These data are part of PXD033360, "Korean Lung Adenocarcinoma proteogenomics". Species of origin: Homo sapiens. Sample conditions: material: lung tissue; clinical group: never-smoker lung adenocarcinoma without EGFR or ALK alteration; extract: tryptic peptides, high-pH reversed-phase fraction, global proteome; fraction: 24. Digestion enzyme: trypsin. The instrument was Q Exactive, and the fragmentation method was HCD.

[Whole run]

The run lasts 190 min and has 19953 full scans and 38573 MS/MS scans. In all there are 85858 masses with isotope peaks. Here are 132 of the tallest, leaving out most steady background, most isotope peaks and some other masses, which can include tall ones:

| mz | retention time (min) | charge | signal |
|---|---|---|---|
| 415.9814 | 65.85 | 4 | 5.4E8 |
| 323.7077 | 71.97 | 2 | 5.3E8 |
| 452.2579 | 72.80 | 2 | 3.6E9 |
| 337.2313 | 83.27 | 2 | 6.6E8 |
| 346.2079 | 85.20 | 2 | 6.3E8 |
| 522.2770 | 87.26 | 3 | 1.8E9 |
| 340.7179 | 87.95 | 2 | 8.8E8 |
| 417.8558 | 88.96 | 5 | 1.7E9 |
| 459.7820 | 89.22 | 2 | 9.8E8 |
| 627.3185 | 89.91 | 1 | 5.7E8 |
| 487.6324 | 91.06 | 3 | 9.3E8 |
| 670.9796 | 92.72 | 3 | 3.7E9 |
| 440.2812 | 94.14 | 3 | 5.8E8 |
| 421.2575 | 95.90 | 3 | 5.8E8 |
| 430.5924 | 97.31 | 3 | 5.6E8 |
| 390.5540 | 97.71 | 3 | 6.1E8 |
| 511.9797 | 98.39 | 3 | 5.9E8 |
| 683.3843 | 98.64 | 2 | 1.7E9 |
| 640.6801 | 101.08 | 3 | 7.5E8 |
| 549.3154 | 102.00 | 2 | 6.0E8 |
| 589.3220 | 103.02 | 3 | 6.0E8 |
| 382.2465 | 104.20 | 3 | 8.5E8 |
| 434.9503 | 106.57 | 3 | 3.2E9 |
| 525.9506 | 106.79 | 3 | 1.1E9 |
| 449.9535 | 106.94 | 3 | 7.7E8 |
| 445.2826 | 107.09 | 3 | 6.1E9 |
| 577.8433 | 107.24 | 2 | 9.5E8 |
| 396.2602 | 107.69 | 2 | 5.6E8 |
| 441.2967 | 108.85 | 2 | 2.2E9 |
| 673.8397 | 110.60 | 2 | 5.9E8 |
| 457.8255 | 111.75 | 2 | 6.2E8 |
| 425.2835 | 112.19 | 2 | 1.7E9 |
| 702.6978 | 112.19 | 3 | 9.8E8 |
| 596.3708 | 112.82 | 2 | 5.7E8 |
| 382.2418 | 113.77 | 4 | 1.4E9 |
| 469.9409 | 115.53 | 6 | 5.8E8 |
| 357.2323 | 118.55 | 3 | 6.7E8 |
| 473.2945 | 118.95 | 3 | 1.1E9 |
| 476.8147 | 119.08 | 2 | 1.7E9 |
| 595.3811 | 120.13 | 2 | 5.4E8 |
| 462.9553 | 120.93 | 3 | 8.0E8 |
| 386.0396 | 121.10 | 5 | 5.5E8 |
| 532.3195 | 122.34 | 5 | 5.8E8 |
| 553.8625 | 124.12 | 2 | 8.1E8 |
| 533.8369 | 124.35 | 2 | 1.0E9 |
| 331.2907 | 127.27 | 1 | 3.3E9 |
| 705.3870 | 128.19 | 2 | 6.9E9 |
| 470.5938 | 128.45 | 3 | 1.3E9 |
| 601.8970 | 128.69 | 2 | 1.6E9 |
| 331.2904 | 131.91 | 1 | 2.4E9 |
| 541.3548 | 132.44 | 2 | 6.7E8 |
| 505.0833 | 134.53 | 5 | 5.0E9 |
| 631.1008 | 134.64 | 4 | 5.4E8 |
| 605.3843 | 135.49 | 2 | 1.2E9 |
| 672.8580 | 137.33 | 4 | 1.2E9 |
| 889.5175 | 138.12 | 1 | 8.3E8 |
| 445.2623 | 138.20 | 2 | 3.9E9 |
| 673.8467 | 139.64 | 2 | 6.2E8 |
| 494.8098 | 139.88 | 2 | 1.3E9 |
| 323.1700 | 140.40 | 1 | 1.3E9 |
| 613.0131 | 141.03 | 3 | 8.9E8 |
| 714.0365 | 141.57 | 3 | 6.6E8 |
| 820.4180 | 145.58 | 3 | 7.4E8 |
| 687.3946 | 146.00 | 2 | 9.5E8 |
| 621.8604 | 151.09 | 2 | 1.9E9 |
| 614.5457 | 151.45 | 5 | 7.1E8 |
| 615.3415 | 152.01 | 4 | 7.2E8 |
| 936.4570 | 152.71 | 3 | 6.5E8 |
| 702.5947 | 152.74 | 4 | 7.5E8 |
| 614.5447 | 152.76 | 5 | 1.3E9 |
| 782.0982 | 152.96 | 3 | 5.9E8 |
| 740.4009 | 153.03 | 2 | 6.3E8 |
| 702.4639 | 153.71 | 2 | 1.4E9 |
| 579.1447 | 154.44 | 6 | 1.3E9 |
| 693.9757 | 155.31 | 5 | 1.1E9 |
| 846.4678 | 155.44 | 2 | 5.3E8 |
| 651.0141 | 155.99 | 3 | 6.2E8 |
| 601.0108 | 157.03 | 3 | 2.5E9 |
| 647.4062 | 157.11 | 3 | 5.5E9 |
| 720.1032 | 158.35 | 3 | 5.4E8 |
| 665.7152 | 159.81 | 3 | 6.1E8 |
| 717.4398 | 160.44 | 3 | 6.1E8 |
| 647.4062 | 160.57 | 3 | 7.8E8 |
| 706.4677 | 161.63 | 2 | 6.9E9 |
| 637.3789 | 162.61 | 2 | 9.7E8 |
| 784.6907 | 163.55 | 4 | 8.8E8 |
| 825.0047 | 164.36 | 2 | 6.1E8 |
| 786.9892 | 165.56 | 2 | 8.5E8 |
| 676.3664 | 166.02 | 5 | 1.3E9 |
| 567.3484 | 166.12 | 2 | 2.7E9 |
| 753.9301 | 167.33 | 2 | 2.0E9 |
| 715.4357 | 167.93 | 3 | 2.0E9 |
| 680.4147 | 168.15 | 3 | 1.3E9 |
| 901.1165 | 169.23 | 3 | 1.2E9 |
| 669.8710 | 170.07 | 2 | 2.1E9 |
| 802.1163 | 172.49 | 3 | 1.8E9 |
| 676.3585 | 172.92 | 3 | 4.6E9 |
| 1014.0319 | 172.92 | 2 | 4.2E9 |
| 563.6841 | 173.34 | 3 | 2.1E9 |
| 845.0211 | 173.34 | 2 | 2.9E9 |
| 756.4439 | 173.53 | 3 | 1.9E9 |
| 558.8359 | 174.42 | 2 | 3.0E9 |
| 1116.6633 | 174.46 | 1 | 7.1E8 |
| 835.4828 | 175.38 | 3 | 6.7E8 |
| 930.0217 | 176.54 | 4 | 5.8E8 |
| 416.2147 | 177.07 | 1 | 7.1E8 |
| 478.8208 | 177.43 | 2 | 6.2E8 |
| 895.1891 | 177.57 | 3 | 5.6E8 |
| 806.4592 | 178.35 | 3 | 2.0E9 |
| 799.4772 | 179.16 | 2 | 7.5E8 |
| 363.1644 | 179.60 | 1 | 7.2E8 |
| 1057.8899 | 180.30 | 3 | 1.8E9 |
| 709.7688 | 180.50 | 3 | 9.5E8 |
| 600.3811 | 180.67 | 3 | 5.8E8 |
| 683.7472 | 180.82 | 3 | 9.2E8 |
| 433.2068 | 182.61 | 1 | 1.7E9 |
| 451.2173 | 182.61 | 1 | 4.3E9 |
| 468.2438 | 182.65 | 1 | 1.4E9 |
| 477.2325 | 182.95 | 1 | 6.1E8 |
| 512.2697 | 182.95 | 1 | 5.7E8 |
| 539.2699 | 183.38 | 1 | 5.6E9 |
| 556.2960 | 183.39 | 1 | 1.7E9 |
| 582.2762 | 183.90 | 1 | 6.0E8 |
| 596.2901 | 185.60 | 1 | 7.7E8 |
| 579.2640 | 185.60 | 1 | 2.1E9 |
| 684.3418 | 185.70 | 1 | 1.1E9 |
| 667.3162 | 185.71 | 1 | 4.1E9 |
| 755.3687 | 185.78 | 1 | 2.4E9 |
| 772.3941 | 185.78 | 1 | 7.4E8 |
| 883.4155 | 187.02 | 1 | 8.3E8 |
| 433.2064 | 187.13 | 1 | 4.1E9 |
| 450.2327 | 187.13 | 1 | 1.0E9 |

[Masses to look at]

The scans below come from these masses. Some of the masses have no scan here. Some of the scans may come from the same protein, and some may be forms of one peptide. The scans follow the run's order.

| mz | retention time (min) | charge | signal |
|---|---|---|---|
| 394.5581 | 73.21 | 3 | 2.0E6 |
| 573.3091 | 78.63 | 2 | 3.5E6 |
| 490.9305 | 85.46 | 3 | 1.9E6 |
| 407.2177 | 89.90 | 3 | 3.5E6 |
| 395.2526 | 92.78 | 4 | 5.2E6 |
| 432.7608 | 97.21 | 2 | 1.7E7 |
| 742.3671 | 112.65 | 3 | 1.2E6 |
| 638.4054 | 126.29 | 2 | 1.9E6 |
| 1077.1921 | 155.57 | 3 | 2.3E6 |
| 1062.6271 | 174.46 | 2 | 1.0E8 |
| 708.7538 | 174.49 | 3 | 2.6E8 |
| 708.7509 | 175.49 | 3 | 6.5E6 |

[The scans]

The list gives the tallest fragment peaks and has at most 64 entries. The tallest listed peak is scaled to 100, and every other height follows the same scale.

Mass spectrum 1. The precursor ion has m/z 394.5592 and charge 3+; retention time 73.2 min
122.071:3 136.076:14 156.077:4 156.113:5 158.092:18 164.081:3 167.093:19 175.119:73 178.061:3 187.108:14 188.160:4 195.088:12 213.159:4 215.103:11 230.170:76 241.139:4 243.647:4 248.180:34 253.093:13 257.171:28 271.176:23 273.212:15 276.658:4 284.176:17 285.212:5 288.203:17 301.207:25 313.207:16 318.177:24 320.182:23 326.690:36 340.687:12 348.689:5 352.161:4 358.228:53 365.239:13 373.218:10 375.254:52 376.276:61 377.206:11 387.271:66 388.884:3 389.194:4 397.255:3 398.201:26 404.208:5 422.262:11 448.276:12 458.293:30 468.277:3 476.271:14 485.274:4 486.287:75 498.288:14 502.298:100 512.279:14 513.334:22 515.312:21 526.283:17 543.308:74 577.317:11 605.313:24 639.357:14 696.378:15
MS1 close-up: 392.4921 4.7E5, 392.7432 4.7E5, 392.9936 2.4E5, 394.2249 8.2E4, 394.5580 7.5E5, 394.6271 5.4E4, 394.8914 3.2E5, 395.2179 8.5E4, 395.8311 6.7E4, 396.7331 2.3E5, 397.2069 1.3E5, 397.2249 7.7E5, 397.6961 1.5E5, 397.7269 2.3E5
Rank 1: (+229.16)-AGQGHDVLR (confidence 0.99)
Source protein: Docking protein 1 (DOK1, Q99704)
Fragment annotation: y(1) (175.12), y(2) (288.20), y(3) (387.27), y(4) (502.30), y(5) (639.36), y(5) 2+ (320.18), y(6) (696.38), y(6) 2+ (348.69), b(1) (301.21), b(2) (358.23), b(3) (486.29), b(4) (543.31), b(5) 2+ (340.69), b(6) 2+ (398.20), y(1)-NH3 (158.09), y(2)-NH3 (271.18), y(4)-NH3 (485.27), y(7)-NH3 2+ (404.21), b(3)-H2O (468.28), b(4)-NH3 (526.28), b(6)-H2O 2+ (389.19), a(1) (273.21), a(3) (458.29), a(4) (515.31), precursor-NH3 3+ (388.88), GH-CO internal (167.09), DV-CO internal (187.11), GH internal (195.09), VL internal (213.16), DV internal (215.10), HD internal (253.09), HDV internal (352.16), whole tag (230.17)

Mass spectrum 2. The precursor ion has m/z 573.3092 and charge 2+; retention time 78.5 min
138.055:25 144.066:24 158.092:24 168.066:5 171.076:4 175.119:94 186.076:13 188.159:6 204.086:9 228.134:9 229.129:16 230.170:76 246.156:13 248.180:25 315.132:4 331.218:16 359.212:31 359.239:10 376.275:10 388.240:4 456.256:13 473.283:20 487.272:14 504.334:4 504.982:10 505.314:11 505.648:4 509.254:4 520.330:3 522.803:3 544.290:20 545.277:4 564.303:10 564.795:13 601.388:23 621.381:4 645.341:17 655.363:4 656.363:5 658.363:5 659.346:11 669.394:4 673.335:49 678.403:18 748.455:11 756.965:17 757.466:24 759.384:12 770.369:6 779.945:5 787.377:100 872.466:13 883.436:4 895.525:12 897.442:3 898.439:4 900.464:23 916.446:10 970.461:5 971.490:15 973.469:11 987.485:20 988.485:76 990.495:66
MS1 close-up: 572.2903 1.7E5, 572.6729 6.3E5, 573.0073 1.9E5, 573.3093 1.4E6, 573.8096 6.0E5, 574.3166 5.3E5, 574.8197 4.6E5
Rank 1: (+229.16)-EQGQ(+0.98)NLAR (confidence 0.98)
Source protein: Ras-related protein Rap-1b (RAP1B, P61224) (or a close relative)
Fragment annotation: y(1) (175.12), y(2) (246.16), y(3) (359.24), y(4) (473.28), y(6) (659.35), b(1) (359.21), b(2) (487.27), b(3) (544.29), b(4) (673.34), b(5) (787.38), b(6) (900.46), b(7) (971.49), y(1)-NH3 (158.09), y(2)-NH3 (229.13), y(4)-NH3 (456.26), b(6)-NH3 (883.44), a(1) (331.22), a(4) (645.34), a(5) (759.38), a(6) (872.47), precursor-H2O 2+ (564.30), precursor-NH3 2+ (564.80), NL internal (228.13), QGQ(+0.98) internal (315.13), whole tag (230.17)

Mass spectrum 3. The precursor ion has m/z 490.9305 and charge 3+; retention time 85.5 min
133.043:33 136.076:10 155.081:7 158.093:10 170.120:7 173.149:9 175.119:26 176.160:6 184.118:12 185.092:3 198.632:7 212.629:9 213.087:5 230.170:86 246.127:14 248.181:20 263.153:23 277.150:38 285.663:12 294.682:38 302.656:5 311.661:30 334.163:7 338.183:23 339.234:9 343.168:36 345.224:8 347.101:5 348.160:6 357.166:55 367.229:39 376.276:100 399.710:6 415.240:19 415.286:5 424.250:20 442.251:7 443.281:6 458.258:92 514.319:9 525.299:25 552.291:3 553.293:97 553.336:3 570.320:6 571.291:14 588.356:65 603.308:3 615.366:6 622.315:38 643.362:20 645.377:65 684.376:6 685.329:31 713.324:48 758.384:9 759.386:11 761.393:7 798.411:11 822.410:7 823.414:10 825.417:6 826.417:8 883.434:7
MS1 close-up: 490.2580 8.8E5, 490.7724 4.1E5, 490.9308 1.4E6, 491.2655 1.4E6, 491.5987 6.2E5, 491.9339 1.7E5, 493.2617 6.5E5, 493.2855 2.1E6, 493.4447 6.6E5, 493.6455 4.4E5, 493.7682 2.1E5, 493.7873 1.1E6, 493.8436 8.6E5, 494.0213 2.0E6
Rank 1: (+229.16)-HGEC(+57.02)IGPN(+0.98)K(+229.16) (confidence 0.98)
Source protein: Nephronectin (NPNT, Q6UXI9)
Fragment annotation: y(1) (376.28), y(3) (588.36), y(3) 2+ (294.68), y(4) (645.38), b(1) (367.23), b(1) 2+ (184.12), b(2) (424.25), b(2) 2+ (212.63), b(3) (553.29), b(3) 2+ (277.15), b(4) (713.32), b(4) 2+ (357.17), b(6) (883.43), b(4)-H2O 2+ (348.16), a(1) (339.23), a(3) (525.30), a(4) (685.33), GP internal (155.08), PN(+0.98)-CO internal (185.09), PN(+0.98) internal (213.09), GEC(+57.02) internal (347.10), imm(C(cam)) (133.04), whole tag (230.17)

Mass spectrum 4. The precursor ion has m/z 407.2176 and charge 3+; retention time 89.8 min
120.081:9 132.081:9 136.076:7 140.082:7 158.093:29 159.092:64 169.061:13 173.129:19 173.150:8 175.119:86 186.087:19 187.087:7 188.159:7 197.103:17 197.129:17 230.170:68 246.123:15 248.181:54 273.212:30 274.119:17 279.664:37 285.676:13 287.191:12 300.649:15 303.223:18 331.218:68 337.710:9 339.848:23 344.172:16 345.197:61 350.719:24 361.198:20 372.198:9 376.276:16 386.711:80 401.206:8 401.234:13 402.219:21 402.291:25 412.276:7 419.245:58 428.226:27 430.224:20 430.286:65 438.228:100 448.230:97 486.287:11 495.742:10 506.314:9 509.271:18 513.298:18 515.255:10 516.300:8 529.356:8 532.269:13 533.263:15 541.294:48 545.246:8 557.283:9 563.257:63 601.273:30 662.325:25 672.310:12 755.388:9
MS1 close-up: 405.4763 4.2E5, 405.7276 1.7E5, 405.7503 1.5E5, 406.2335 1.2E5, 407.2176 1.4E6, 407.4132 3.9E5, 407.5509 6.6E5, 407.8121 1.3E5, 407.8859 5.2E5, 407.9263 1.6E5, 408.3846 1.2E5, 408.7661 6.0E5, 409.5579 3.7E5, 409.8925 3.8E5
Rank 1: (+229.16)-DGRVDSWR (confidence 0.99)
Source protein: DnaJ homolog subfamily C member 8 (DNAJC8, O75937)
Fragment annotation: y(1) (175.12), y(2) (361.20), y(3) (448.23), y(4) (563.26), y(5) (662.33), y(7) 2+ (438.23), b(1) (345.20), b(2) (402.22), b(3) 2+ (279.66), b(5) 2+ (386.71), b(6) 2+ (430.22), y(1)-NH3 (158.09), y(2)-NH3 (344.17), y(4)-H2O (545.25), y(6)-NH3 2+ (401.21), b(3)-NH3 (541.29), b(5)-NH3 (755.39), SW-CO internal (246.12), SW internal (274.12), GRVD internal (428.23), imm(W) (159.09), whole tag (230.17)

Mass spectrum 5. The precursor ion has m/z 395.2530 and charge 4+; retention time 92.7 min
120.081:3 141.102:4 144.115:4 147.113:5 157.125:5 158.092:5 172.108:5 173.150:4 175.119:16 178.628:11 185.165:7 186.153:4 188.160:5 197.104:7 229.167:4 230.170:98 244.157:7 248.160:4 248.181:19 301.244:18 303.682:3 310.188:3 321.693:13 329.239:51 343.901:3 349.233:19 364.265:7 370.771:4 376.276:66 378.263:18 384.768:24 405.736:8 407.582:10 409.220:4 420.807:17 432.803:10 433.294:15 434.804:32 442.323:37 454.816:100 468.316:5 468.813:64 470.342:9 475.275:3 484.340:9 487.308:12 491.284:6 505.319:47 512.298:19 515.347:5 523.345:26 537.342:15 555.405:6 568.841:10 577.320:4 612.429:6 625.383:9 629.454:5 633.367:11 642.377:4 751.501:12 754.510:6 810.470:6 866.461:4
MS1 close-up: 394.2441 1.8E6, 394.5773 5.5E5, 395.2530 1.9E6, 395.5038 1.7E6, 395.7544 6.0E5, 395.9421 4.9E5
Rank 1: (+229.16)-VLLGRPAHEK(+229.16) (confidence 0.99)
Source protein: Iodotyrosine deiodinase 1 (IYD, Q6PHW0)
Fragment annotation: y(1) (376.28), y(2) (505.32), y(3) (642.38), y(3) 2+ (321.69), y(5) (810.47), y(5) 2+ (405.74), y(7) 2+ (512.30), y(8) 2+ (568.84), y(9) 2+ (625.38), b(1) (329.24), b(2) (442.32), b(3) (555.41), b(4) (612.43), b(5) 2+ (384.77), b(6) 2+ (433.29), b(7) 2+ (468.81), b(8) 2+ (537.34), y(2)-H2O (487.31), y(2)-H2O 2+ (244.16), y(6)-NH3 2+ (475.28), b(5)-NH3 (751.50), a(1) (301.24), whole tag (230.17)

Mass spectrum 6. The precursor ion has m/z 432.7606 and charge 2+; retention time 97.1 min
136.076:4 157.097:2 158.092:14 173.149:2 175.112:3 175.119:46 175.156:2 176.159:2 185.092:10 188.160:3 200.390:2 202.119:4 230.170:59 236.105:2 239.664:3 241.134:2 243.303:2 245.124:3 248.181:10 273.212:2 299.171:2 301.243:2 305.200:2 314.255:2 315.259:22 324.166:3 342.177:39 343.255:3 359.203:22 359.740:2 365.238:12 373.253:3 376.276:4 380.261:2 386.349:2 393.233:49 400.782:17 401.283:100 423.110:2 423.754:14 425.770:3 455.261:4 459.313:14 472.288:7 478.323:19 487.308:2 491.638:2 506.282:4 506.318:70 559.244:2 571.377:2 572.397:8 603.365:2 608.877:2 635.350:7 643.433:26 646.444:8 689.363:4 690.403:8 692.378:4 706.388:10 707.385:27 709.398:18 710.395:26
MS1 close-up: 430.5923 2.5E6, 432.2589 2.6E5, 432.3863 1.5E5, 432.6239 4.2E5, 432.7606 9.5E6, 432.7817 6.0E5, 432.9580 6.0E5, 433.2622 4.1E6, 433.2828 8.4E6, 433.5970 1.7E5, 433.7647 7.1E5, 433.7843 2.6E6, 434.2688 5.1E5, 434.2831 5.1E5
Rank 1: no reliable match

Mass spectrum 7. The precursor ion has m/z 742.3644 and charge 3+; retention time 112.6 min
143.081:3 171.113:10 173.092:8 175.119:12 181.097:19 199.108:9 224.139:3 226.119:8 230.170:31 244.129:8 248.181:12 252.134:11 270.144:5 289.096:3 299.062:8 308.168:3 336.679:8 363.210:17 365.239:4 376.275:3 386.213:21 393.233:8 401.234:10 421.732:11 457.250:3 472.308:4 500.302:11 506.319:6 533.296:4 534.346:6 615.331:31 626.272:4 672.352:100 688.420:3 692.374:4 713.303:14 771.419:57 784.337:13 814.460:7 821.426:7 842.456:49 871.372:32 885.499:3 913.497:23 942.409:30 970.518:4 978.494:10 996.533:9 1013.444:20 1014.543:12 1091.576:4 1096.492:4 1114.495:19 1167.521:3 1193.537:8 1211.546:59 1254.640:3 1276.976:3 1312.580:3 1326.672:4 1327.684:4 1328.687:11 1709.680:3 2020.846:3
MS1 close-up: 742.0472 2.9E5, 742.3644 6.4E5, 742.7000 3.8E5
Rank 1: (+229.16)-GNVDGVAATPTAASASC(+57.02)QYR (confidence 0.99)
Source protein: Protein ARV1 (ARV1, Q9H2C2)
Fragment annotation: y(1) (175.12), y(4) (626.27), y(5) (713.30), y(6) (784.34), y(7) (871.37), y(8) (942.41), y(9) (1013.44), y(10) (1114.50), y(11) (1211.55), b(2) (401.23), b(3) (500.30), b(4) (615.33), b(5) (672.35), b(6) (771.42), b(7) (842.46), b(8) (913.50), b(9) (1014.54), y(10)-H2O (1096.49), y(11)-H2O (1193.54), b(9)-H2O (996.53), a(3) (472.31), a(7) (814.46), a(8) (885.50), AA internal (143.08), VA internal (171.11), AT internal (173.09), TP-H2O internal (181.10), TP internal (199.11), AAT-H2O internal (226.12), AAT internal (244.13), ATP-H2O internal (252.13), ATP internal (270.14), C(+57.02)Q internal (289.10), whole tag (230.17)

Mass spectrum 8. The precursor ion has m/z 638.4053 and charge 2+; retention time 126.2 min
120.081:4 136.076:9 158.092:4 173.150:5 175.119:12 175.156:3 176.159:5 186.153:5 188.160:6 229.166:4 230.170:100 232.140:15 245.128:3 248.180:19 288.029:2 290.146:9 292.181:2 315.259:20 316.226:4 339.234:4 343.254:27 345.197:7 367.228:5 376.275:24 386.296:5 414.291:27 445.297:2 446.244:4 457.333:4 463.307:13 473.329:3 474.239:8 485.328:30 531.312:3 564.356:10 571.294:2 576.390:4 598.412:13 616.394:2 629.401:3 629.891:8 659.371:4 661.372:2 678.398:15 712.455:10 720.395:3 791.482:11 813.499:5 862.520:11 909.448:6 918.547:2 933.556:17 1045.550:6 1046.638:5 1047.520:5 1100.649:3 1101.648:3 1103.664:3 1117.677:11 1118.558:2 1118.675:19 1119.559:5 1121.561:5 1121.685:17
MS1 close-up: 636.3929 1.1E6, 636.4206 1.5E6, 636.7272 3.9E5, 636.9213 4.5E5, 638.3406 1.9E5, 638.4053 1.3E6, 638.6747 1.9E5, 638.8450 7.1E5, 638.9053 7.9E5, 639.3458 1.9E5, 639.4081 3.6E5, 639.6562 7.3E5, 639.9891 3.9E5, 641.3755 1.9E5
Rank 1: (+229.16)-LAALNTSK(+229.16) (confidence 0.99)
Source protein: Spatacsin (SPG11, Q96JI7)
Fragment annotation: y(1) (376.28), y(2) (463.31), y(3) (564.36), y(4) (678.40), y(5) (791.48), y(6) (862.52), y(7) (933.56), b(1) (343.25), b(2) (414.29), b(3) (485.33), b(4) (598.41), b(5) (712.46), b(6) (813.50), y(2)-H2O (445.30), y(4)-NH3 (661.37), a(1) (315.26), a(2) (386.30), a(3) (457.33), precursor-H2O 2+ (629.40), precursor-NH3 2+ (629.89), whole tag (230.17)

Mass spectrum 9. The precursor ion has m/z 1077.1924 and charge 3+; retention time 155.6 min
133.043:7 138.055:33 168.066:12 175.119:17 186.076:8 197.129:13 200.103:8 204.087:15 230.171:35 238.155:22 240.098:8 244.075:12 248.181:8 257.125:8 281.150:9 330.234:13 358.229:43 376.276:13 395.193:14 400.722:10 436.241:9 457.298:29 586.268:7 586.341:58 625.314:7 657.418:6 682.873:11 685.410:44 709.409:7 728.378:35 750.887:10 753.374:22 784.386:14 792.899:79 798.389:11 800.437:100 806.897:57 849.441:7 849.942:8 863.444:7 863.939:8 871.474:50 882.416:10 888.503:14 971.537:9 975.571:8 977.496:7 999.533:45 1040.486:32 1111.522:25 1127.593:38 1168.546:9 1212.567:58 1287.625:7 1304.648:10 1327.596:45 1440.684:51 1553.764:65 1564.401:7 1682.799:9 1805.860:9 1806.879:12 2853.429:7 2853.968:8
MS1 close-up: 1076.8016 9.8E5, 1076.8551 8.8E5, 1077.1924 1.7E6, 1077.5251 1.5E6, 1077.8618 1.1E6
Rank 1: (+229.16)-QVEVDAQQC(+57.02)M(+15.99)LEILDTAGTEQFTAMR (confidence 0.90)
Source protein: Ras-related protein Rap-1b (RAP1B, P61224) (or a close relative)
Fragment annotation: y(1) (175.12), y(5) (625.31), y(6) (753.37), y(7) (882.42), y(9) (1040.49), y(10) (1111.52), y(11) (1212.57), y(12) (1327.60), y(13) (1440.68), y(14) (1553.76), y(15) (1682.80), b(1) (358.23), b(2) (457.30), b(3) (586.34), b(4) (685.41), b(5) (800.44), b(6) (871.47), b(7) (999.53), b(8) (1127.59), b(9) (1287.63), a(1) (330.23), a(4) (657.42), a(7) (971.54), AQ internal (200.10), QQ internal (257.13), imm(C(cam)) (133.04), whole tag (230.17)

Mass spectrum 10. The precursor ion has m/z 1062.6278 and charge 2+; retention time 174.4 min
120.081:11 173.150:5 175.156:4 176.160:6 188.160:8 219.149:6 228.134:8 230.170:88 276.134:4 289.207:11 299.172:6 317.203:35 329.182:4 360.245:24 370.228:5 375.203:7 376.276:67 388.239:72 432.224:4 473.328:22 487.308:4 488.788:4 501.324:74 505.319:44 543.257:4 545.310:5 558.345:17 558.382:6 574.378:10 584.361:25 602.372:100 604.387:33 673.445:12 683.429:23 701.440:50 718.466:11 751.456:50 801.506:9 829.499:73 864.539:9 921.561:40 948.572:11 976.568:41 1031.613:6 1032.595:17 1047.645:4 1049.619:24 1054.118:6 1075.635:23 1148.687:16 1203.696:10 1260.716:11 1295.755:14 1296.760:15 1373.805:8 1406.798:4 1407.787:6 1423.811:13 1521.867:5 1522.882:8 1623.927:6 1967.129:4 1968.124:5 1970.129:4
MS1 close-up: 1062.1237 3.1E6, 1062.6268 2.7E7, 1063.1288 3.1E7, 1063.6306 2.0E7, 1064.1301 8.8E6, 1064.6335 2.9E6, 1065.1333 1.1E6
Rank 1: (+229.16)-SALTVQFVQGIFVEK(+229.16) (confidence 0.99)
Source protein: Ras-related protein Rap-1b (RAP1B, P61224) (or a close relative)
Fragment annotation: y(1) (376.28), y(2) (505.32), y(3) (604.39), y(4) (751.46), y(5) (864.54), y(6) (921.56), y(7) (1049.62), y(8) (1148.69), y(9) (1295.76), y(10) (1423.81), y(11) (1522.88), y(12) (1623.93), b(1) (317.20), b(2) (388.24), b(3) (501.32), b(4) (602.37), b(5) (701.44), b(6) (829.50), b(7) (976.57), b(8) (1075.64), b(9) (1203.70), b(10) (1260.72), b(11) (1373.81), y(2)-H2O (487.31), y(7)-H2O (1031.61), y(7)-NH3 (1032.60), y(10)-NH3 (1406.80), b(2)-H2O (370.23), b(4)-H2O (584.36), b(5)-H2O (683.43), a(1) (289.21), a(2) (360.25), a(3) (473.33), a(4) (574.38), a(5) (673.45), a(6) (801.51), a(7) (948.57), a(8) (1047.65), precursor-NH3 2+ (1054.12), VQ internal (228.13), QF internal (276.13), QGI internal (299.17), TVQ internal (329.18), VQF internal (375.20), FVQG internal (432.22), imm(F) (120.08), whole tag (230.17), y(9) isotope (1296.76)

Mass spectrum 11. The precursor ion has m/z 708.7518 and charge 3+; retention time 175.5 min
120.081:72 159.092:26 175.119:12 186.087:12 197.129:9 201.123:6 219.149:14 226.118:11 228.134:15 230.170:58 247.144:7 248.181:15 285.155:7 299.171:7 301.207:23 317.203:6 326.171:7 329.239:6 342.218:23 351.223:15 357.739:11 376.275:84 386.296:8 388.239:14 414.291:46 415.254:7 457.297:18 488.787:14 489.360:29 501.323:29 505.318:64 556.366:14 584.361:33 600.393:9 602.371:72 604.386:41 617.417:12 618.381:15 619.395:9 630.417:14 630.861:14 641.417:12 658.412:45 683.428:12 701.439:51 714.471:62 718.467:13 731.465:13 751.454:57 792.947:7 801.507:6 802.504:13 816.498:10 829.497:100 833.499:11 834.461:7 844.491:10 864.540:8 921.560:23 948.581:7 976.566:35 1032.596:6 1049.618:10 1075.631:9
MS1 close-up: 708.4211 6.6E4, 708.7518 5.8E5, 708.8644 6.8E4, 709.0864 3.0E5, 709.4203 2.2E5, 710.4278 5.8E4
Same neutral mass as scan 10, in a different charge state. Recurring here: that scan's b(8), y(1), y(2), y(3), y(4), y(5), y(6) and y(7).
Rank 1: (+229.16)-SALTVQFVQGIFVEK(+229.16) (confidence 0.99)
Source protein: Ras-related protein Rap-1b (RAP1B, P61224) (or a close relative)
Fragment annotation: y(1) (376.28), y(2) (505.32), y(3) (604.39), y(4) (751.45), y(5) (864.54), y(6) (921.56), y(7) (1049.62), b(1) (317.20), b(2) (388.24), b(3) (501.32), b(4) (602.37), b(5) (701.44), b(6) (829.50), b(7) (976.57), b(8) (1075.63), y(7)-NH3 (1032.60), b(4)-H2O (584.36), b(5)-H2O (683.43), a(6) (801.51), QG internal (186.09), TV internal (201.12), FV-CO internal (219.15), VQ internal (228.13), FV internal (247.14), VQG internal (285.16), QGI internal (299.17), imm(F) (120.08), whole tag (230.17)

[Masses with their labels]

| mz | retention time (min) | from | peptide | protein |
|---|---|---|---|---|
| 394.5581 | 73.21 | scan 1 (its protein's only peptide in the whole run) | (+229.16)-AGQGHDVLR | DOK1 (rests on one peptide) |
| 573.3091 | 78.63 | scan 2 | (+229.16)-EQGQ(+0.98)NLAR | RAP1B (or a close relative) |
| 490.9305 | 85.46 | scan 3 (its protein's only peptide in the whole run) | (+229.16)-HGEC(+57.02)IGPN(+0.98)K(+229.16) | NPNT (rests on one peptide) |
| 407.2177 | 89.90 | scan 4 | (+229.16)-DGRVDSWR | DNAJC8 |
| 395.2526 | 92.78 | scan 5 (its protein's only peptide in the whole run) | (+229.16)-VLLGRPAHEK(+229.16) | IYD (rests on one peptide) |
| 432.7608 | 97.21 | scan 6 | unassigned | - |
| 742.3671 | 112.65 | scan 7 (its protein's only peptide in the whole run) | (+229.16)-GNVDGVAATPTAASASC(+57.02)QYR | ARV1 (rests on one peptide) |
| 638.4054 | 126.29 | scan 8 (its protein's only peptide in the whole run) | (+229.16)-LAALNTSK(+229.16) | SPG11 (rests on one peptide) |
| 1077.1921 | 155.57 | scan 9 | (+229.16)-QVEVDAQQC(+57.02)M(+15.99)LEILDTAGTEQFTAMR | RAP1B (or a close relative) |
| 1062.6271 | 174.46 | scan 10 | (+229.16)-SALTVQFVQGIFVEK(+229.16) | RAP1B (or a close relative) |
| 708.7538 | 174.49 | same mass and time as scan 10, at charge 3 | (+229.16)-SALTVQFVQGIFVEK(+229.16) | RAP1B (or a close relative) |
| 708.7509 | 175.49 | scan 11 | (+229.16)-SALTVQFVQGIFVEK(+229.16) | RAP1B (or a close relative) |

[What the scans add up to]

- Scans 2, 9, 10 and 11: 3 peptides of Ras-related protein Rap-1b (RAP1B, P61224). These scans cover residues 17-31, 43-68 and 129-136 of its 184 residues. Each could also come from a close relative.